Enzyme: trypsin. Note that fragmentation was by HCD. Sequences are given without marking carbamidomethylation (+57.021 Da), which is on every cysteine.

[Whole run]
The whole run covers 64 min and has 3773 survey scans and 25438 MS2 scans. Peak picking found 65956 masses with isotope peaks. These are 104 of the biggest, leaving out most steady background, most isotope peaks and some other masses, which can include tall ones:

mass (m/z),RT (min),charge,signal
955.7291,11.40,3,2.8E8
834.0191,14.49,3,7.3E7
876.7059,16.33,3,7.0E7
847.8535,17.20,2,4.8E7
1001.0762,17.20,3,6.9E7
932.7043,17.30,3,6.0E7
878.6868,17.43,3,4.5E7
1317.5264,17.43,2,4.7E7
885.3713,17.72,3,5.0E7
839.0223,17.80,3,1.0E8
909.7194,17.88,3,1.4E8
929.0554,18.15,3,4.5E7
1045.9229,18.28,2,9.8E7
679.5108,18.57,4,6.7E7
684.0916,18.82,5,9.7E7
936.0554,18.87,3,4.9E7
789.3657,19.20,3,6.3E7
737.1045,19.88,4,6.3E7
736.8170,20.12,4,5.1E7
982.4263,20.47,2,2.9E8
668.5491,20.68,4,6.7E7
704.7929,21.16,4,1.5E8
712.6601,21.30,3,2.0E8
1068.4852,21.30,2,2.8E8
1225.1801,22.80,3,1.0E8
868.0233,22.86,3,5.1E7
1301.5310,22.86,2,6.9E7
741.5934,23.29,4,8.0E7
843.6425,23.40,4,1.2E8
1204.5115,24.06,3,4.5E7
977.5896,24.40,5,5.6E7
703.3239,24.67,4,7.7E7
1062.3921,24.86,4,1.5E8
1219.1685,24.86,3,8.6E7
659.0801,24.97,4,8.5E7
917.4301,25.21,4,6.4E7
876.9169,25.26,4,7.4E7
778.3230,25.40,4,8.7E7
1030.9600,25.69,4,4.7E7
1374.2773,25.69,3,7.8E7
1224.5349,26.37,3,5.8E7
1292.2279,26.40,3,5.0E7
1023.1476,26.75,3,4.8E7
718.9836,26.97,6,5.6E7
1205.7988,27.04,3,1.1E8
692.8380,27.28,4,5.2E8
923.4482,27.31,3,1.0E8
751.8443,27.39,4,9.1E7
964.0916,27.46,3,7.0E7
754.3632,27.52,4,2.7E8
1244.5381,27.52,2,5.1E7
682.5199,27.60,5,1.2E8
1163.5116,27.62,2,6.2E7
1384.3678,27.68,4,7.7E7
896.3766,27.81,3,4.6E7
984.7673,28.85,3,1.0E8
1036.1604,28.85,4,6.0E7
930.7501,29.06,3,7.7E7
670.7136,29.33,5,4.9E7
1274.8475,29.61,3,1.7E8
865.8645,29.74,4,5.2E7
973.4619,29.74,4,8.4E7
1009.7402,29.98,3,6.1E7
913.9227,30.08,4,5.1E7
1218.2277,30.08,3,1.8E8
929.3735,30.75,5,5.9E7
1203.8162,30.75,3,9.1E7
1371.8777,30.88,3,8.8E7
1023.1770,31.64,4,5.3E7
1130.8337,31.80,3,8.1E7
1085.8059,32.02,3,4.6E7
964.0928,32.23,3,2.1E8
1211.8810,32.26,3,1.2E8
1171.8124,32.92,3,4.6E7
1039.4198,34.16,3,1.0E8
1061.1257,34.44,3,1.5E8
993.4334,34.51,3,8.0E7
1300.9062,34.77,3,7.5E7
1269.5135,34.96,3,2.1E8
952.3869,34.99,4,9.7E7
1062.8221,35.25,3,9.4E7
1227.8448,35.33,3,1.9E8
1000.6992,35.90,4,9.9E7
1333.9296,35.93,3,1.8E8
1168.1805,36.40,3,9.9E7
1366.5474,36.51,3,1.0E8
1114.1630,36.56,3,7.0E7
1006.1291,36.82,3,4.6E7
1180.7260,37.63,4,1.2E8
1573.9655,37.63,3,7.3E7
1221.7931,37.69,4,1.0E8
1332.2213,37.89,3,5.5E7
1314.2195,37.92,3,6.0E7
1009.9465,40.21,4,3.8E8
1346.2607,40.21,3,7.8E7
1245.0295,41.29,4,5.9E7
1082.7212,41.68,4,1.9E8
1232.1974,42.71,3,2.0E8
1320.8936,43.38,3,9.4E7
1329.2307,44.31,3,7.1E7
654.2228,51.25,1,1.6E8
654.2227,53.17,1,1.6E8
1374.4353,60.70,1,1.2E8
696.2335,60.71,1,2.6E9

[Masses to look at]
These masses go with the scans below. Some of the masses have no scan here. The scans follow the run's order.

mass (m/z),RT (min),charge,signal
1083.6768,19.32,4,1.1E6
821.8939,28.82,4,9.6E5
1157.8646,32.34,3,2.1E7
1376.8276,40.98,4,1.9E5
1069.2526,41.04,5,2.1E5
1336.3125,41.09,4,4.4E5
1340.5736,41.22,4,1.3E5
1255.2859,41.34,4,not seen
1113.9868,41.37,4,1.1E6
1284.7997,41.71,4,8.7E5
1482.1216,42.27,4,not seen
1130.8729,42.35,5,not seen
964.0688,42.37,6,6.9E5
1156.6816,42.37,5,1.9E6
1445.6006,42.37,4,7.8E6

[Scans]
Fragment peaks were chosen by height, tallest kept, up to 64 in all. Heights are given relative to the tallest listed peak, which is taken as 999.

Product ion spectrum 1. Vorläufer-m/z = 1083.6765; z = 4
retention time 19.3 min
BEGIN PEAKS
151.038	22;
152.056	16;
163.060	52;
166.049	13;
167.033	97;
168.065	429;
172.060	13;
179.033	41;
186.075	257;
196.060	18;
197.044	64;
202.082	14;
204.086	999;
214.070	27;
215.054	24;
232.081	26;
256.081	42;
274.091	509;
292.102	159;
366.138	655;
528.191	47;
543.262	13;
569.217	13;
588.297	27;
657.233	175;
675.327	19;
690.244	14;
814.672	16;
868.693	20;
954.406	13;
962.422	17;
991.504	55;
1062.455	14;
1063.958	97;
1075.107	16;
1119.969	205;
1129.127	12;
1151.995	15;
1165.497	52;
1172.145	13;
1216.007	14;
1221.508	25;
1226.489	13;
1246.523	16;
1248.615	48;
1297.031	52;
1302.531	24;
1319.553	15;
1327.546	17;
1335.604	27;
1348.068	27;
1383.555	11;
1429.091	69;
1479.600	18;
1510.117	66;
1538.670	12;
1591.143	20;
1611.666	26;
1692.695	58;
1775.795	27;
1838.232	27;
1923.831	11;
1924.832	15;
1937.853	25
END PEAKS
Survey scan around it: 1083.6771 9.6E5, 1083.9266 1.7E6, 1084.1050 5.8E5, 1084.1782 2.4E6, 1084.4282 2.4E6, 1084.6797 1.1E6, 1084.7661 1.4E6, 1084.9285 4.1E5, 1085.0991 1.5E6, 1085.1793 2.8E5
First choice: ENGTDTVQEEEESPAEGSK carrying about 2296 Da of N-glycan of unsettled composition (probable)
What each peak is:
BEGIN PEAKS
151.038	22 none;
152.056	16 none;
163.060	52 none;
166.049	13 none;
167.033	97 none;
168.065	429 HexNAc-2H2O;
172.060	13 none;
179.033	41 none;
186.075	257 HexNAc-H2O;
196.060	18 none;
197.044	64 none;
202.082	14 none;
204.086	999 HexNAc;
214.070	27 none;
215.054	24 none;
232.081	26 none;
256.081	42 none;
274.091	509 none;
292.102	159 none;
366.138	655 HexHexNAc;
528.191	47 Hex2HexNAc;
543.262	13 none;
569.217	13 none;
588.297	27 y6;
657.233	175 none;
675.327	19 y7;
690.244	14 none;
814.672	16 Y2 3+;
868.693	20 Y3 3+;
954.406	13 none;
962.422	17 none;
991.504	55 none;
1062.455	14 y10;
1063.958	97 none;
1075.107	16 none;
1119.969	205 Y1 2+;
1129.127	12 none;
1151.995	15 none;
1165.497	52 none;
1172.145	13 none;
1216.007	14 none;
1221.508	25 Y2 2+;
1226.489	13 none;
1246.523	16 none;
1248.615	48 none;
1297.031	52 none;
1302.531	24 y12-NH3;
1319.553	15 y12;
1327.546	17 none;
1335.604	27 none;
1348.068	27 none;
1383.555	11 Y4 2+;
1429.091	69 none;
1479.600	18 none;
1510.117	66 none;
1538.670	12 none;
1591.143	20 none;
1611.666	26 none;
1692.695	58 none;
1775.795	27 none;
1838.232	27 none;
1923.831	11 none;
1924.832	15 none;
1937.853	25 none
END PEAKS

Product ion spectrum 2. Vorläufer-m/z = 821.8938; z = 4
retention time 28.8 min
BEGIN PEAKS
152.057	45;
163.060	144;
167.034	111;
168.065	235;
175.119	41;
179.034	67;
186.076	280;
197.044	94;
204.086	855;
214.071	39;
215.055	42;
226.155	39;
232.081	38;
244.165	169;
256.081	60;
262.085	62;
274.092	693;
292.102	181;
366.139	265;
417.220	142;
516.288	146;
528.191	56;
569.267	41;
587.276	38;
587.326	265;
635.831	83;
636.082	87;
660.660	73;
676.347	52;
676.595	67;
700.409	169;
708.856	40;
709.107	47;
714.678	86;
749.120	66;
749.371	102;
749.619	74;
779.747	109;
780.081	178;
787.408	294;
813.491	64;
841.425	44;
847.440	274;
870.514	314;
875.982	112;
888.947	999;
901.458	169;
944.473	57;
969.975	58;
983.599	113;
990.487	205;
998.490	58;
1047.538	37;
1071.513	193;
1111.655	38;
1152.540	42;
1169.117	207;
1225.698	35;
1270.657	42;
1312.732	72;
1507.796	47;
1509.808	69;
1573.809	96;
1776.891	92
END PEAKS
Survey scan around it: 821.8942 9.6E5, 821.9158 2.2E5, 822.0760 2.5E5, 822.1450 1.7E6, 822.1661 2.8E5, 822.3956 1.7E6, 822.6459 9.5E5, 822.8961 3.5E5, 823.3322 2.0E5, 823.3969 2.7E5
First choice: no peptide assigned

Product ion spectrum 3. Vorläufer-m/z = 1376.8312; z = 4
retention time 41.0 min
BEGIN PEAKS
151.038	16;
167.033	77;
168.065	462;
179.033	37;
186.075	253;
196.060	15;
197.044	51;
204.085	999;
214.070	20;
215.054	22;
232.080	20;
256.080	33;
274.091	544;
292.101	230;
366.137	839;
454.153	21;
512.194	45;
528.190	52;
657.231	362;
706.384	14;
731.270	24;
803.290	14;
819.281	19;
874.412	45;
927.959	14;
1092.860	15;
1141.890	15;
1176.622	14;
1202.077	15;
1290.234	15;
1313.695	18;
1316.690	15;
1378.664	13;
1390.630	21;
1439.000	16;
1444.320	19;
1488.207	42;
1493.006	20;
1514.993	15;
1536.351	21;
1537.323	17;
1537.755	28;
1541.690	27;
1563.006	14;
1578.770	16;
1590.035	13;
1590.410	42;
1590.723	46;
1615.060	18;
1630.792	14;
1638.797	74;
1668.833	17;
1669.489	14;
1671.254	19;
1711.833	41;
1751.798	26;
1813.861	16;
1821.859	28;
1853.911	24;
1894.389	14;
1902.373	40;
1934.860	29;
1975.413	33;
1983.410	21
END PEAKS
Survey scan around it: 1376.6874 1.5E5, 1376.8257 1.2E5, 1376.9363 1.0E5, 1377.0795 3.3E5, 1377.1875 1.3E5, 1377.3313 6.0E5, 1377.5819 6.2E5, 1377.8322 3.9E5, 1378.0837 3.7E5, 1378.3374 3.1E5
First choice: no reliable match

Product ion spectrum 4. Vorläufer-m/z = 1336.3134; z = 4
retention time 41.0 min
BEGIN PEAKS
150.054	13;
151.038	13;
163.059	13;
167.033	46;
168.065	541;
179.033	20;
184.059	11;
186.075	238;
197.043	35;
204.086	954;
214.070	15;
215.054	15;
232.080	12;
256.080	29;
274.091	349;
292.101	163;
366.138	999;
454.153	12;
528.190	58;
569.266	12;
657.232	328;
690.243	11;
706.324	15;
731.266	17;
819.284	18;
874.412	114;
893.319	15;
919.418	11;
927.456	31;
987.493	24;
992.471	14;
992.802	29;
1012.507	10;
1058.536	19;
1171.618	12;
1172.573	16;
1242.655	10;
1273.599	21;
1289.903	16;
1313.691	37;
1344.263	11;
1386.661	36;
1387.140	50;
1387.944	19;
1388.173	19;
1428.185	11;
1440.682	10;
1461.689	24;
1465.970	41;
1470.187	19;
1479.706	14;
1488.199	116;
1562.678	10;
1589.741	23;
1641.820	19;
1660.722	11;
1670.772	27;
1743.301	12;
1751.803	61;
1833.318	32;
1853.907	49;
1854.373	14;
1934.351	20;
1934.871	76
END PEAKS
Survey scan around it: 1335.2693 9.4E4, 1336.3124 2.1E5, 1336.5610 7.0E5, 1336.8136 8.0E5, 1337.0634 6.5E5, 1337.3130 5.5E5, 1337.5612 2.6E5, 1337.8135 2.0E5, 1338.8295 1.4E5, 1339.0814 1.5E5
First choice: N(+2569.90)ISDGFDGIPDNVDAALALPAHSYSGR (probable)
What each peak is:
BEGIN PEAKS
150.054	13 none;
151.038	13 none;
163.059	13 none;
167.033	46 none;
168.065	541 HexNAc-2H2O;
179.033	20 none;
184.059	11 none;
186.075	238 HexNAc-H2O;
197.043	35 none;
204.086	954 HexNAc;
214.070	15 none;
215.054	15 none;
232.080	12 none;
256.080	29 none;
274.091	349 NeuAc-H2O;
292.101	163 NeuAc;
366.138	999 HexHexNAc;
454.153	12 none;
528.190	58 Hex2HexNAc;
569.266	12 y5;
657.232	328 HexHexNAcNeuAc;
690.243	11 none;
706.324	15 y6;
731.266	17 none;
819.284	18 none;
874.412	114 y8;
893.319	15 none;
919.418	11 b9;
927.456	31 y18 2+;
987.493	24 y9;
992.471	14 Y1 3+;
992.802	29 Y1 3+ M+1;
1012.507	10 y20 2+;
1058.536	19 y10;
1171.618	12 y11;
1172.573	16 none;
1242.655	10 y12;
1273.599	21 none;
1289.903	16 none;
1313.691	37 y13;
1344.263	11 none;
1386.661	36 Y0 2+;
1387.140	50 none;
1387.944	19 none;
1388.173	19 none;
1428.185	11 none;
1440.682	10 none;
1461.689	24 none;
1465.970	41 none;
1470.187	19 none;
1479.706	14 none;
1488.199	116 Y1 2+;
1562.678	10 none;
1589.741	23 Y2 2+;
1641.820	19 y16;
1660.722	11 none;
1670.772	27 Y3 2+;
1743.301	12 none;
1751.803	61 Y4 2+;
1833.318	32 none;
1853.907	49 y18;
1854.373	14 none;
1934.351	20 none;
1934.871	76 none
END PEAKS

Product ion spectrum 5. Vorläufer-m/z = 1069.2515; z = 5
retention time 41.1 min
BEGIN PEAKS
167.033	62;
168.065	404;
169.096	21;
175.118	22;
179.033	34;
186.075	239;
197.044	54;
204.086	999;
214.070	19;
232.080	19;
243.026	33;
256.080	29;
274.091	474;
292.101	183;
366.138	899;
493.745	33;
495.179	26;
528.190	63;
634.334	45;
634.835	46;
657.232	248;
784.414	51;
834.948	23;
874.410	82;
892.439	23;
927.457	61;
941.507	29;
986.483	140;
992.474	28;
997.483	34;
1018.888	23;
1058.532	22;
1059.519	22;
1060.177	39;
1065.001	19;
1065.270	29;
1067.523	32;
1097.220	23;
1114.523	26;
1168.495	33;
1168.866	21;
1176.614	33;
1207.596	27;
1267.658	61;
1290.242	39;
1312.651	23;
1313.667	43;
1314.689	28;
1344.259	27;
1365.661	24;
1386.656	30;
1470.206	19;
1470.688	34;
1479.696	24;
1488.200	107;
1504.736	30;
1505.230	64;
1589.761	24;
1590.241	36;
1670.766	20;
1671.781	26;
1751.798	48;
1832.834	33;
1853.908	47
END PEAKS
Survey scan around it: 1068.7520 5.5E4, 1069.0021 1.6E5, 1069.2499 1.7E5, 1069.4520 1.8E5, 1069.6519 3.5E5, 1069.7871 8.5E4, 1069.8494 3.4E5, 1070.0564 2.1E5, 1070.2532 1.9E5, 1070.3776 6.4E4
First choice: no confident match

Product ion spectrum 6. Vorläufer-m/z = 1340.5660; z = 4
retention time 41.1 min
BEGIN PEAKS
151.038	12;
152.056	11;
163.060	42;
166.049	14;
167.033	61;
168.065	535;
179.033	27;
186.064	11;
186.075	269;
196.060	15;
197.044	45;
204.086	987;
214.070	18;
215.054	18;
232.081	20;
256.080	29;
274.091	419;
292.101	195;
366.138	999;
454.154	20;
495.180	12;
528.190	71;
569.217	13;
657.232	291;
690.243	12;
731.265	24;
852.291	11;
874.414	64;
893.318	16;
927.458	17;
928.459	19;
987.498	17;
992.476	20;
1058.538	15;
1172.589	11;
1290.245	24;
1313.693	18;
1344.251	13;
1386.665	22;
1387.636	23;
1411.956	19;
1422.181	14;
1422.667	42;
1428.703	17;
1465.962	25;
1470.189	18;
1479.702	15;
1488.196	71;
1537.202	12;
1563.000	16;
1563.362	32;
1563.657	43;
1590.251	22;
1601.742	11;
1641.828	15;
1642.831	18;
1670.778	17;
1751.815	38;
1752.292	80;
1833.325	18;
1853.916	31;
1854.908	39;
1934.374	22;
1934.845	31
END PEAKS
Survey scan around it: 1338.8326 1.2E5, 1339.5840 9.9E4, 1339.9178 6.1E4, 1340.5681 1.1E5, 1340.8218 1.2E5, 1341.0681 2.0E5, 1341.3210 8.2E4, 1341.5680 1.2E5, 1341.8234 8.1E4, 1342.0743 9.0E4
First choice: N(+2586.92)ISDGFDGIPDNVDAALALPAHSYSGR (probable)
What each peak is:
BEGIN PEAKS
151.038	12 none;
152.056	11 none;
163.060	42 none;
166.049	14 none;
167.033	61 none;
168.065	535 HexNAc-2H2O;
179.033	27 none;
186.064	11 none;
186.075	269 HexNAc-H2O;
196.060	15 none;
197.044	45 none;
204.086	987 HexNAc;
214.070	18 none;
215.054	18 none;
232.081	20 none;
256.080	29 none;
274.091	419 NeuAc-H2O;
292.101	195 NeuAc;
366.138	999 HexHexNAc;
454.154	20 none;
495.180	12 none;
528.190	71 Hex2HexNAc;
569.217	13 none;
657.232	291 HexHexNAcNeuAc;
690.243	12 none;
731.265	24 none;
852.291	11 none;
874.414	64 y8;
893.318	16 none;
927.458	17 y18 2+;
928.459	19 none;
987.498	17 y9;
992.476	20 Y1 3+;
1058.538	15 y10;
1172.589	11 none;
1290.245	24 none;
1313.693	18 y13;
1344.251	13 none;
1386.665	22 Y0 2+;
1387.636	23 none;
1411.956	19 none;
1422.181	14 none;
1422.667	42 none;
1428.703	17 none;
1465.962	25 none;
1470.189	18 none;
1479.702	15 none;
1488.196	71 Y1 2+;
1537.202	12 none;
1563.000	16 none;
1563.362	32 none;
1563.657	43 none;
1590.251	22 none;
1601.742	11 none;
1641.828	15 y16;
1642.831	18 y16 M+1;
1670.778	17 Y3 2+;
1751.815	38 none;
1752.292	80 none;
1833.325	18 none;
1853.916	31 y18;
1854.908	39 y18 M+1;
1934.374	22 none;
1934.845	31 none
END PEAKS

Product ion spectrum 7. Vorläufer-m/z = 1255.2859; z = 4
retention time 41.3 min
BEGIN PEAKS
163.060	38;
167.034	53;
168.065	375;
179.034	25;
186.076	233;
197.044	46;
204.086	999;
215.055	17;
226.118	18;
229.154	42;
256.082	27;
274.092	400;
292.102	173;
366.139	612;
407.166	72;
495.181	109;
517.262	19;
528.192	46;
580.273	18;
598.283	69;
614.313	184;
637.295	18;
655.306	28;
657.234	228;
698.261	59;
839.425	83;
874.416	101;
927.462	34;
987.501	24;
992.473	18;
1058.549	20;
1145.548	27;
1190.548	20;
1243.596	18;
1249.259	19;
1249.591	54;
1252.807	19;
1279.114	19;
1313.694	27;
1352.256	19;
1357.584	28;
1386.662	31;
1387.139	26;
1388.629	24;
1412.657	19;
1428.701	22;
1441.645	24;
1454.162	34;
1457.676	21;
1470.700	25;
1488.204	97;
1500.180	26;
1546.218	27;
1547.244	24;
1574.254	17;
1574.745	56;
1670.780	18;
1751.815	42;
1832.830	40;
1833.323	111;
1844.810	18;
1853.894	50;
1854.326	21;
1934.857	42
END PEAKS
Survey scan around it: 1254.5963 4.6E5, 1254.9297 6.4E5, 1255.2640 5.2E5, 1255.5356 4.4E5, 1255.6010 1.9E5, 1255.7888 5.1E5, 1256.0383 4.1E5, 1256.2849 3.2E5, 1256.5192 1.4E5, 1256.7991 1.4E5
First choice: N(+2245.80)ISDGFDGIPDNVDAALALPAHSYSGR (probable)
What each peak is:
BEGIN PEAKS
163.060	38 none;
167.034	53 none;
168.065	375 HexNAc-2H2O;
179.034	25 none;
186.076	233 HexNAc-H2O;
197.044	46 none;
204.086	999 HexNAc;
215.055	17 none;
226.118	18 none;
229.154	42 none;
256.082	27 none;
274.092	400 NeuAc-H2O;
292.102	173 NeuAc;
366.139	612 HexHexNAc;
407.166	72 none;
495.181	109 none;
517.262	19 none;
528.192	46 Hex2HexNAc;
580.273	18 none;
598.283	69 none;
614.313	184 none;
637.295	18 none;
655.306	28 none;
657.234	228 HexHexNAcNeuAc;
698.261	59 none;
839.425	83 none;
874.416	101 y8;
927.462	34 y18 2+;
987.501	24 y9;
992.473	18 Y1 3+;
1058.549	20 y10;
1145.548	27 none;
1190.548	20 none;
1243.596	18 none;
1249.259	19 none;
1249.591	54 none;
1252.807	19 none;
1279.114	19 none;
1313.694	27 y13;
1352.256	19 none;
1357.584	28 none;
1386.662	31 Y0 2+;
1387.139	26 none;
1388.629	24 none;
1412.657	19 none;
1428.701	22 y14;
1441.645	24 none;
1454.162	34 none;
1457.676	21 none;
1470.700	25 none;
1488.204	97 Y1 2+;
1500.180	26 none;
1546.218	27 none;
1547.244	24 none;
1574.254	17 none;
1574.745	56 none;
1670.780	18 Y3 2+;
1751.815	42 Y4 2+;
1832.830	40 Y5 2+;
1833.323	111 Y5 2+ M+1;
1844.810	18 none;
1853.894	50 y18;
1854.326	21 none;
1934.857	42 none
END PEAKS

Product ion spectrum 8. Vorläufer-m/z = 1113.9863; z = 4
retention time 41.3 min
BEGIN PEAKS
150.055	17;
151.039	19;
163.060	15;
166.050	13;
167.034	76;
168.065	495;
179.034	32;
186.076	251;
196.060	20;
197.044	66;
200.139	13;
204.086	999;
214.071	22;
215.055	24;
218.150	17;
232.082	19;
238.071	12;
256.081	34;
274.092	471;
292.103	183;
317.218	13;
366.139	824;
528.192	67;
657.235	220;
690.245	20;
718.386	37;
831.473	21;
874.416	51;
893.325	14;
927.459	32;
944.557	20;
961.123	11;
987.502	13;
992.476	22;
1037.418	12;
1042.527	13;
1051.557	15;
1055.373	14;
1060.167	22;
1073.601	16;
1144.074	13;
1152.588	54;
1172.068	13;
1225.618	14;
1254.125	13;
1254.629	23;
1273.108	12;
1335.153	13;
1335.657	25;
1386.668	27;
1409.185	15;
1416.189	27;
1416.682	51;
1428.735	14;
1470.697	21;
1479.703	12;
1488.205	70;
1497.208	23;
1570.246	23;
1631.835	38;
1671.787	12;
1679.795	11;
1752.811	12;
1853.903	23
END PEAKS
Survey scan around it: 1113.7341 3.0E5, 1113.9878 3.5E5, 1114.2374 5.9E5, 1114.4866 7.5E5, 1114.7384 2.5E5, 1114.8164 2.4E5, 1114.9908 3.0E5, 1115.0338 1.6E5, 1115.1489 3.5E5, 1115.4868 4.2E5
First choice: NISDGFDGIPDNVDAALALPAHSYSGR carrying about 1679 Da of N-glycan of unsettled composition, taking the precursor as the M+2 isotope peak (probable)
What each peak is:
BEGIN PEAKS
150.055	17 none;
151.039	19 none;
163.060	15 none;
166.050	13 none;
167.034	76 none;
168.065	495 HexNAc-2H2O;
179.034	32 none;
186.076	251 HexNAc-H2O;
196.060	20 none;
197.044	66 none;
200.139	13 a2;
204.086	999 HexNAc;
214.071	22 none;
215.055	24 none;
218.150	17 none;
232.082	19 none;
238.071	12 none;
256.081	34 none;
274.092	471 NeuAc-H2O;
292.103	183 NeuAc;
317.218	13 none;
366.139	824 HexHexNAc;
528.192	67 Hex2HexNAc;
657.235	220 HexHexNAcNeuAc;
690.245	20 none;
718.386	37 none;
831.473	21 none;
874.416	51 y8;
893.325	14 none;
927.459	32 y18 2+;
944.557	20 none;
961.123	11 none;
987.502	13 y9;
992.476	22 Y1 3+;
1037.418	12 none;
1042.527	13 none;
1051.557	15 none;
1055.373	14 none;
1060.167	22 Y2 3+;
1073.601	16 none;
1144.074	13 none;
1152.588	54 none;
1172.068	13 y23 2+;
1225.618	14 y12-NH3;
1254.125	13 none;
1254.629	23 none;
1273.108	12 y25 2+;
1335.153	13 none;
1335.657	25 none;
1386.668	27 Y0 2+;
1409.185	15 none;
1416.189	27 none;
1416.682	51 none;
1428.735	14 y14;
1470.697	21 none;
1479.703	12 none;
1488.205	70 Y1 2+;
1497.208	23 none;
1570.246	23 none;
1631.835	38 none;
1671.787	12 none;
1679.795	11 none;
1752.811	12 none;
1853.903	23 y18
END PEAKS

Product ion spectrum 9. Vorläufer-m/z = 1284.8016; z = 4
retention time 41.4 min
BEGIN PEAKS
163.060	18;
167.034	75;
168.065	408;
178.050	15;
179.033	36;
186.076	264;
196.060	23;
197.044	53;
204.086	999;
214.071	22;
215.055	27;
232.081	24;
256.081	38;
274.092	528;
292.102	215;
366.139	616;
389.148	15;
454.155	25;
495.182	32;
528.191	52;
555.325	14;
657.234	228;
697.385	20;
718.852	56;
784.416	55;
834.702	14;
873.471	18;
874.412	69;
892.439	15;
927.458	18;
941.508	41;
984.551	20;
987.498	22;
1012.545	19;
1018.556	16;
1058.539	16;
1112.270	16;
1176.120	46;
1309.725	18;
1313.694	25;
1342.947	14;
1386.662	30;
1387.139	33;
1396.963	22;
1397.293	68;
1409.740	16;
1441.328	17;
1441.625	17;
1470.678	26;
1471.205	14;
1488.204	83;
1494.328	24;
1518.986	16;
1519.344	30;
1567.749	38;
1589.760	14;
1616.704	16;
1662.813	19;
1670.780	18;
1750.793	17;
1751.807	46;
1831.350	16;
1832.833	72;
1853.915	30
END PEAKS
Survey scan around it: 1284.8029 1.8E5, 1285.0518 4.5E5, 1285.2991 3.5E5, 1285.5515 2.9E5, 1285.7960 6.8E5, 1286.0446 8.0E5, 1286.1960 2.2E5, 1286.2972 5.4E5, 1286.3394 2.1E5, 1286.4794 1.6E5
First choice: no confident match

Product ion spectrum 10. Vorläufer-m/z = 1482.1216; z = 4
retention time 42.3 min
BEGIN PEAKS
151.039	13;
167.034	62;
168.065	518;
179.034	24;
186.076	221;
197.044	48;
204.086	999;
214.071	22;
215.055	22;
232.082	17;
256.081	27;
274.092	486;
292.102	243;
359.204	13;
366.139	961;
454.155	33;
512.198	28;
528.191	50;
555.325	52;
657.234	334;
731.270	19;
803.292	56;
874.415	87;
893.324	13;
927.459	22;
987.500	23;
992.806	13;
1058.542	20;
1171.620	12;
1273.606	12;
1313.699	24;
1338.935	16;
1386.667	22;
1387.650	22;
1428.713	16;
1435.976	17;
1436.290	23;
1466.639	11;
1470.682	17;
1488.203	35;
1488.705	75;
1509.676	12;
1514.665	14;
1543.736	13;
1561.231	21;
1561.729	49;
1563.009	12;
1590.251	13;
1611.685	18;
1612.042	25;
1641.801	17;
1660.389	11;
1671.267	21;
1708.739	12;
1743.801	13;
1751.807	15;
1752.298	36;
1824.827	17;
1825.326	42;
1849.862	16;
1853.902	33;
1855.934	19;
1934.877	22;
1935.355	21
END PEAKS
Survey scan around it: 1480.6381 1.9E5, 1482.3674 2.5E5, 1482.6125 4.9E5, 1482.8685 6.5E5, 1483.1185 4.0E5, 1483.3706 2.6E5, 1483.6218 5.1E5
First choice: NISDGFDGIPDNVDAALALPAHSYSGR carrying about 3153 Da of N-glycan of unsettled composition (probable)
What each peak is:
BEGIN PEAKS
151.039	13 none;
167.034	62 none;
168.065	518 HexNAc-2H2O;
179.034	24 none;
186.076	221 HexNAc-H2O;
197.044	48 none;
204.086	999 HexNAc;
214.071	22 none;
215.055	22 none;
232.082	17 none;
256.081	27 none;
274.092	486 NeuAc-H2O;
292.102	243 NeuAc;
359.204	13 none;
366.139	961 HexHexNAc;
454.155	33 none;
512.198	28 HexHexNAcFuc;
528.191	50 Hex2HexNAc;
555.325	52 none;
657.234	334 HexHexNAcNeuAc;
731.270	19 none;
803.292	56 none;
874.415	87 y8;
893.324	13 none;
927.459	22 y18 2+;
987.500	23 y9;
992.806	13 none;
1058.542	20 y10;
1171.620	12 y11;
1273.606	12 none;
1313.699	24 y13;
1338.935	16 none;
1386.667	22 Y0 2+;
1387.650	22 none;
1428.713	16 y14;
1435.976	17 none;
1436.290	23 none;
1466.639	11 none;
1470.682	17 none;
1488.203	35 Y1 2+;
1488.705	75 Y1 2+ M+1;
1509.676	12 none;
1514.665	14 none;
1543.736	13 none;
1561.231	21 Y1+Fuc 2+;
1561.729	49 Y1+Fuc 2+ M+1;
1563.009	12 none;
1590.251	13 none;
1611.685	18 none;
1612.042	25 none;
1641.801	17 none;
1660.389	11 none;
1671.267	21 none;
1708.739	12 none;
1743.801	13 none;
1751.807	15 Y4 2+;
1752.298	36 Y4 2+ M+1;
1824.827	17 none;
1825.326	42 none;
1849.862	16 none;
1853.902	33 y18;
1855.934	19 none;
1934.877	22 none;
1935.355	21 none
END PEAKS

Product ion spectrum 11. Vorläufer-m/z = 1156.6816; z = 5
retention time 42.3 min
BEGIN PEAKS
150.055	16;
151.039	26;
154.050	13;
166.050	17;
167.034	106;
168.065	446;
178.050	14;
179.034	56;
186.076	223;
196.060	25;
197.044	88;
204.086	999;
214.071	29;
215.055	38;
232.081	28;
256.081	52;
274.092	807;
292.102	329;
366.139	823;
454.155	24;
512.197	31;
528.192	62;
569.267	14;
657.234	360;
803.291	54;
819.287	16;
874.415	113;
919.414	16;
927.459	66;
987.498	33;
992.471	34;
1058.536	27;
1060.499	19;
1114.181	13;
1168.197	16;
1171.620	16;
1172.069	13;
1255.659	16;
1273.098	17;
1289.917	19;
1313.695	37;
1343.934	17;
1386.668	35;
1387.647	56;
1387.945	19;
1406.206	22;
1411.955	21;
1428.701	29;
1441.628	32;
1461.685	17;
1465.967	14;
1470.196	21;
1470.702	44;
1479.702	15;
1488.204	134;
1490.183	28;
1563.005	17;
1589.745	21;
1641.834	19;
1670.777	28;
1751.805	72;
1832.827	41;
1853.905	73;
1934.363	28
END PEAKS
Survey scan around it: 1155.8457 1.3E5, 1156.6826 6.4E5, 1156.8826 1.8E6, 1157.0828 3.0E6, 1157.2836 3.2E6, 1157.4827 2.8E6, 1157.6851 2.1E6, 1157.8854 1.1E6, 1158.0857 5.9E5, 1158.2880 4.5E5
First choice: N(+3007.06)ISDGFDGIPDNVDAALALPAHSYSGR (probable)
What each peak is:
BEGIN PEAKS
150.055	16 none;
151.039	26 none;
154.050	13 none;
166.050	17 none;
167.034	106 none;
168.065	446 HexNAc-2H2O;
178.050	14 none;
179.034	56 none;
186.076	223 HexNAc-H2O;
196.060	25 none;
197.044	88 none;
204.086	999 HexNAc;
214.071	29 none;
215.055	38 none;
232.081	28 none;
256.081	52 none;
274.092	807 NeuAc-H2O;
292.102	329 NeuAc;
366.139	823 HexHexNAc;
454.155	24 none;
512.197	31 HexHexNAcFuc;
528.192	62 Hex2HexNAc;
569.267	14 y5;
657.234	360 HexHexNAcNeuAc;
803.291	54 none;
819.287	16 none;
874.415	113 y8;
919.414	16 b9;
927.459	66 y18 2+;
987.498	33 y9;
992.471	34 Y1 3+;
1058.536	27 y10;
1060.499	19 none;
1114.181	13 Y3 3+;
1168.197	16 Y4 3+;
1171.620	16 y11;
1172.069	13 y23 2+;
1255.659	16 none;
1273.098	17 y25 2+;
1289.917	19 none;
1313.695	37 y13;
1343.934	17 none;
1386.668	35 Y0 2+;
1387.647	56 none;
1387.945	19 none;
1406.206	22 none;
1411.955	21 none;
1428.701	29 none;
1441.628	32 b14-H2O;
1461.685	17 none;
1465.967	14 none;
1470.196	21 none;
1470.702	44 none;
1479.702	15 none;
1488.204	134 Y1 2+;
1490.183	28 none;
1563.005	17 none;
1589.745	21 Y2 2+;
1641.834	19 y16;
1670.777	28 Y3 2+;
1751.805	72 Y4 2+;
1832.827	41 Y5 2+;
1853.905	73 y18;
1934.363	28 none
END PEAKS

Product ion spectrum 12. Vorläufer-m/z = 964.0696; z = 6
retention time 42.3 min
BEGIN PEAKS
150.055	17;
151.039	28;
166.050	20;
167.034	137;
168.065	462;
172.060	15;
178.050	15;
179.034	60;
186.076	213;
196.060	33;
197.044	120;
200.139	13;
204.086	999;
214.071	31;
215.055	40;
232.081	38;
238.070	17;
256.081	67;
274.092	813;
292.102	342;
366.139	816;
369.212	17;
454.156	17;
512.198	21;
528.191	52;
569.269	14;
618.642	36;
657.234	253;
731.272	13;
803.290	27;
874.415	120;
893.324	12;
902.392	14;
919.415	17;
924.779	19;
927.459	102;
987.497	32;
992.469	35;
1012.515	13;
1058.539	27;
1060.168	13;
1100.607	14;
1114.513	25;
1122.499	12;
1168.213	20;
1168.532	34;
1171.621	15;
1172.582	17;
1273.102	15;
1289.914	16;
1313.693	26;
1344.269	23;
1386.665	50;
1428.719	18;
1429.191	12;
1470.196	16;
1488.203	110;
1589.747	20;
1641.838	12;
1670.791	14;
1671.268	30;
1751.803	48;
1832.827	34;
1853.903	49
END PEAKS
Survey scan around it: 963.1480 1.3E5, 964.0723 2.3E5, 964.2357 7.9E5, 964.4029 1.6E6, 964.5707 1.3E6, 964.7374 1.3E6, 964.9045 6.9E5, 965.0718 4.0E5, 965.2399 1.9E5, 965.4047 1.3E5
First choice: N(+3007.06)ISDGFDGIPDNVDAALALPAHSYSGR (probable)
What each peak is:
BEGIN PEAKS
150.055	17 none;
151.039	28 none;
166.050	20 none;
167.034	137 none;
168.065	462 HexNAc-2H2O;
172.060	15 none;
178.050	15 none;
179.034	60 none;
186.076	213 HexNAc-H2O;
196.060	33 none;
197.044	120 none;
200.139	13 a2;
204.086	999 HexNAc;
214.071	31 none;
215.055	40 none;
232.081	38 none;
238.070	17 none;
256.081	67 none;
274.092	813 NeuAc-H2O;
292.102	342 NeuAc;
366.139	816 HexHexNAc;
369.212	17 none;
454.156	17 none;
512.198	21 HexHexNAcFuc;
528.191	52 Hex2HexNAc;
569.269	14 y5;
618.642	36 y18 3+;
657.234	253 HexHexNAcNeuAc;
731.272	13 none;
803.290	27 none;
874.415	120 y8;
893.324	12 none;
902.392	14 b9-NH3;
919.415	17 b9;
924.779	19 Y0 3+;
927.459	102 y18 2+;
987.497	32 y9;
992.469	35 Y1 3+;
1012.515	13 y20 2+;
1058.539	27 y10;
1060.168	13 Y2 3+;
1100.607	14 none;
1114.513	25 none;
1122.499	12 none;
1168.213	20 none;
1168.532	34 none;
1171.621	15 y11;
1172.582	17 none;
1273.102	15 y25 2+;
1289.914	16 none;
1313.693	26 y13;
1344.269	23 none;
1386.665	50 Y0 2+;
1428.719	18 y14;
1429.191	12 none;
1470.196	16 none;
1488.203	110 Y1 2+;
1589.747	20 Y2 2+;
1641.838	12 y16;
1670.791	14 none;
1671.268	30 none;
1751.803	48 Y4 2+;
1832.827	34 Y5 2+;
1853.903	49 y18
END PEAKS

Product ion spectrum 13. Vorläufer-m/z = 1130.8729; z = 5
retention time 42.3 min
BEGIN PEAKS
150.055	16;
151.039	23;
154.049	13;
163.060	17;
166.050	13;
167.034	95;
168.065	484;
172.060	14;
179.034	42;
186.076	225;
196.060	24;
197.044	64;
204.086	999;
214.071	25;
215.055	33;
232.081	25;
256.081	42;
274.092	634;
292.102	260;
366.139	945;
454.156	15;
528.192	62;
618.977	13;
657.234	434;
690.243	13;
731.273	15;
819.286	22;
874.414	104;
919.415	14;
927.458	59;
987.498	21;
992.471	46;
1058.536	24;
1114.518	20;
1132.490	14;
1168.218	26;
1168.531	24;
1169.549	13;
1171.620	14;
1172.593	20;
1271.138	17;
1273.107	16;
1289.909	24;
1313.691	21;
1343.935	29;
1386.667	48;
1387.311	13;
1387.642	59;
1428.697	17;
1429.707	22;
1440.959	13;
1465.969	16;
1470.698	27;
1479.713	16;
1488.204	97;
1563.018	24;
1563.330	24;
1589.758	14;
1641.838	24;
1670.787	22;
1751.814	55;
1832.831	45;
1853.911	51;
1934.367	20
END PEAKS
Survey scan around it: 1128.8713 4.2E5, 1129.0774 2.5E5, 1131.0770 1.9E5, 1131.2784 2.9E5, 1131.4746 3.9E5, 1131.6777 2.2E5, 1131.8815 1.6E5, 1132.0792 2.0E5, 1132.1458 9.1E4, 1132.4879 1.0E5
First choice: NISDGFDGIPDNVDAALALPAHSYSGR, glycosylated (about 2878 Da of glycan, composition uncertain) (probable)
What each peak is:
BEGIN PEAKS
150.055	16 none;
151.039	23 none;
154.049	13 none;
163.060	17 none;
166.050	13 none;
167.034	95 none;
168.065	484 HexNAc-2H2O;
172.060	14 none;
179.034	42 none;
186.076	225 HexNAc-H2O;
196.060	24 none;
197.044	64 none;
204.086	999 HexNAc;
214.071	25 none;
215.055	33 none;
232.081	25 none;
256.081	42 none;
274.092	634 NeuAc-H2O;
292.102	260 NeuAc;
366.139	945 HexHexNAc;
454.156	15 none;
528.192	62 Hex2HexNAc;
618.977	13 none;
657.234	434 HexHexNAcNeuAc;
690.243	13 none;
731.273	15 none;
819.286	22 none;
874.414	104 y8;
919.415	14 b9;
927.458	59 y18 2+;
987.498	21 y9;
992.471	46 Y1 3+;
1058.536	24 y10;
1114.518	20 none;
1132.490	14 none;
1168.218	26 none;
1168.531	24 none;
1169.549	13 none;
1171.620	14 y11;
1172.593	20 none;
1271.138	17 none;
1273.107	16 y25 2+;
1289.909	24 none;
1313.691	21 y13;
1343.935	29 none;
1386.667	48 Y0 2+;
1387.311	13 none;
1387.642	59 none;
1428.697	17 none;
1429.707	22 none;
1440.959	13 none;
1465.969	16 none;
1470.698	27 none;
1479.713	16 none;
1488.204	97 Y1 2+;
1563.018	24 none;
1563.330	24 none;
1589.758	14 none;
1641.838	24 y16;
1670.787	22 none;
1751.814	55 none;
1832.831	45 Y5 2+;
1853.911	51 y18;
1934.367	20 none
END PEAKS

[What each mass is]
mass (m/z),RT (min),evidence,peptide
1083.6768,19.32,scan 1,ENGTDTVQEEEESPAEGSK carrying about 2296 Da of N-glycan of unsettled composition
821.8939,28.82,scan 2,unknown
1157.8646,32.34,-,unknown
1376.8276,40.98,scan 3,unknown
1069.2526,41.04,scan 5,unknown
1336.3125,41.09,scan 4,N(+2569.90)ISDGFDGIPDNVDAALALPAHSYSGR
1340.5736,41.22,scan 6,N(+2586.92)ISDGFDGIPDNVDAALALPAHSYSGR
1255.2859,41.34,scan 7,N(+2245.80)ISDGFDGIPDNVDAALALPAHSYSGR
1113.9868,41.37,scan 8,"NISDGFDGIPDNVDAALALPAHSYSGR carrying about 1679 Da of N-glycan of unsettled composition, taking the precursor as the M+2 isotope peak"
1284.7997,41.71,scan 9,unknown
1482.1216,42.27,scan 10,NISDGFDGIPDNVDAALALPAHSYSGR carrying about 3153 Da of N-glycan of unsettled composition
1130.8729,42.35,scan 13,NISDGFDGIPDNVDAALALPAHSYSGR carrying about 2878 Da of N-glycan of unsettled composition
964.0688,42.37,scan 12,N(+3007.06)ISDGFDGIPDNVDAALALPAHSYSGR
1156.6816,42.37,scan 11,N(+3007.06)ISDGFDGIPDNVDAALALPAHSYSGR
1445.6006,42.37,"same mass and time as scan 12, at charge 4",N(+3007.06)ISDGFDGIPDNVDAALALPAHSYSGR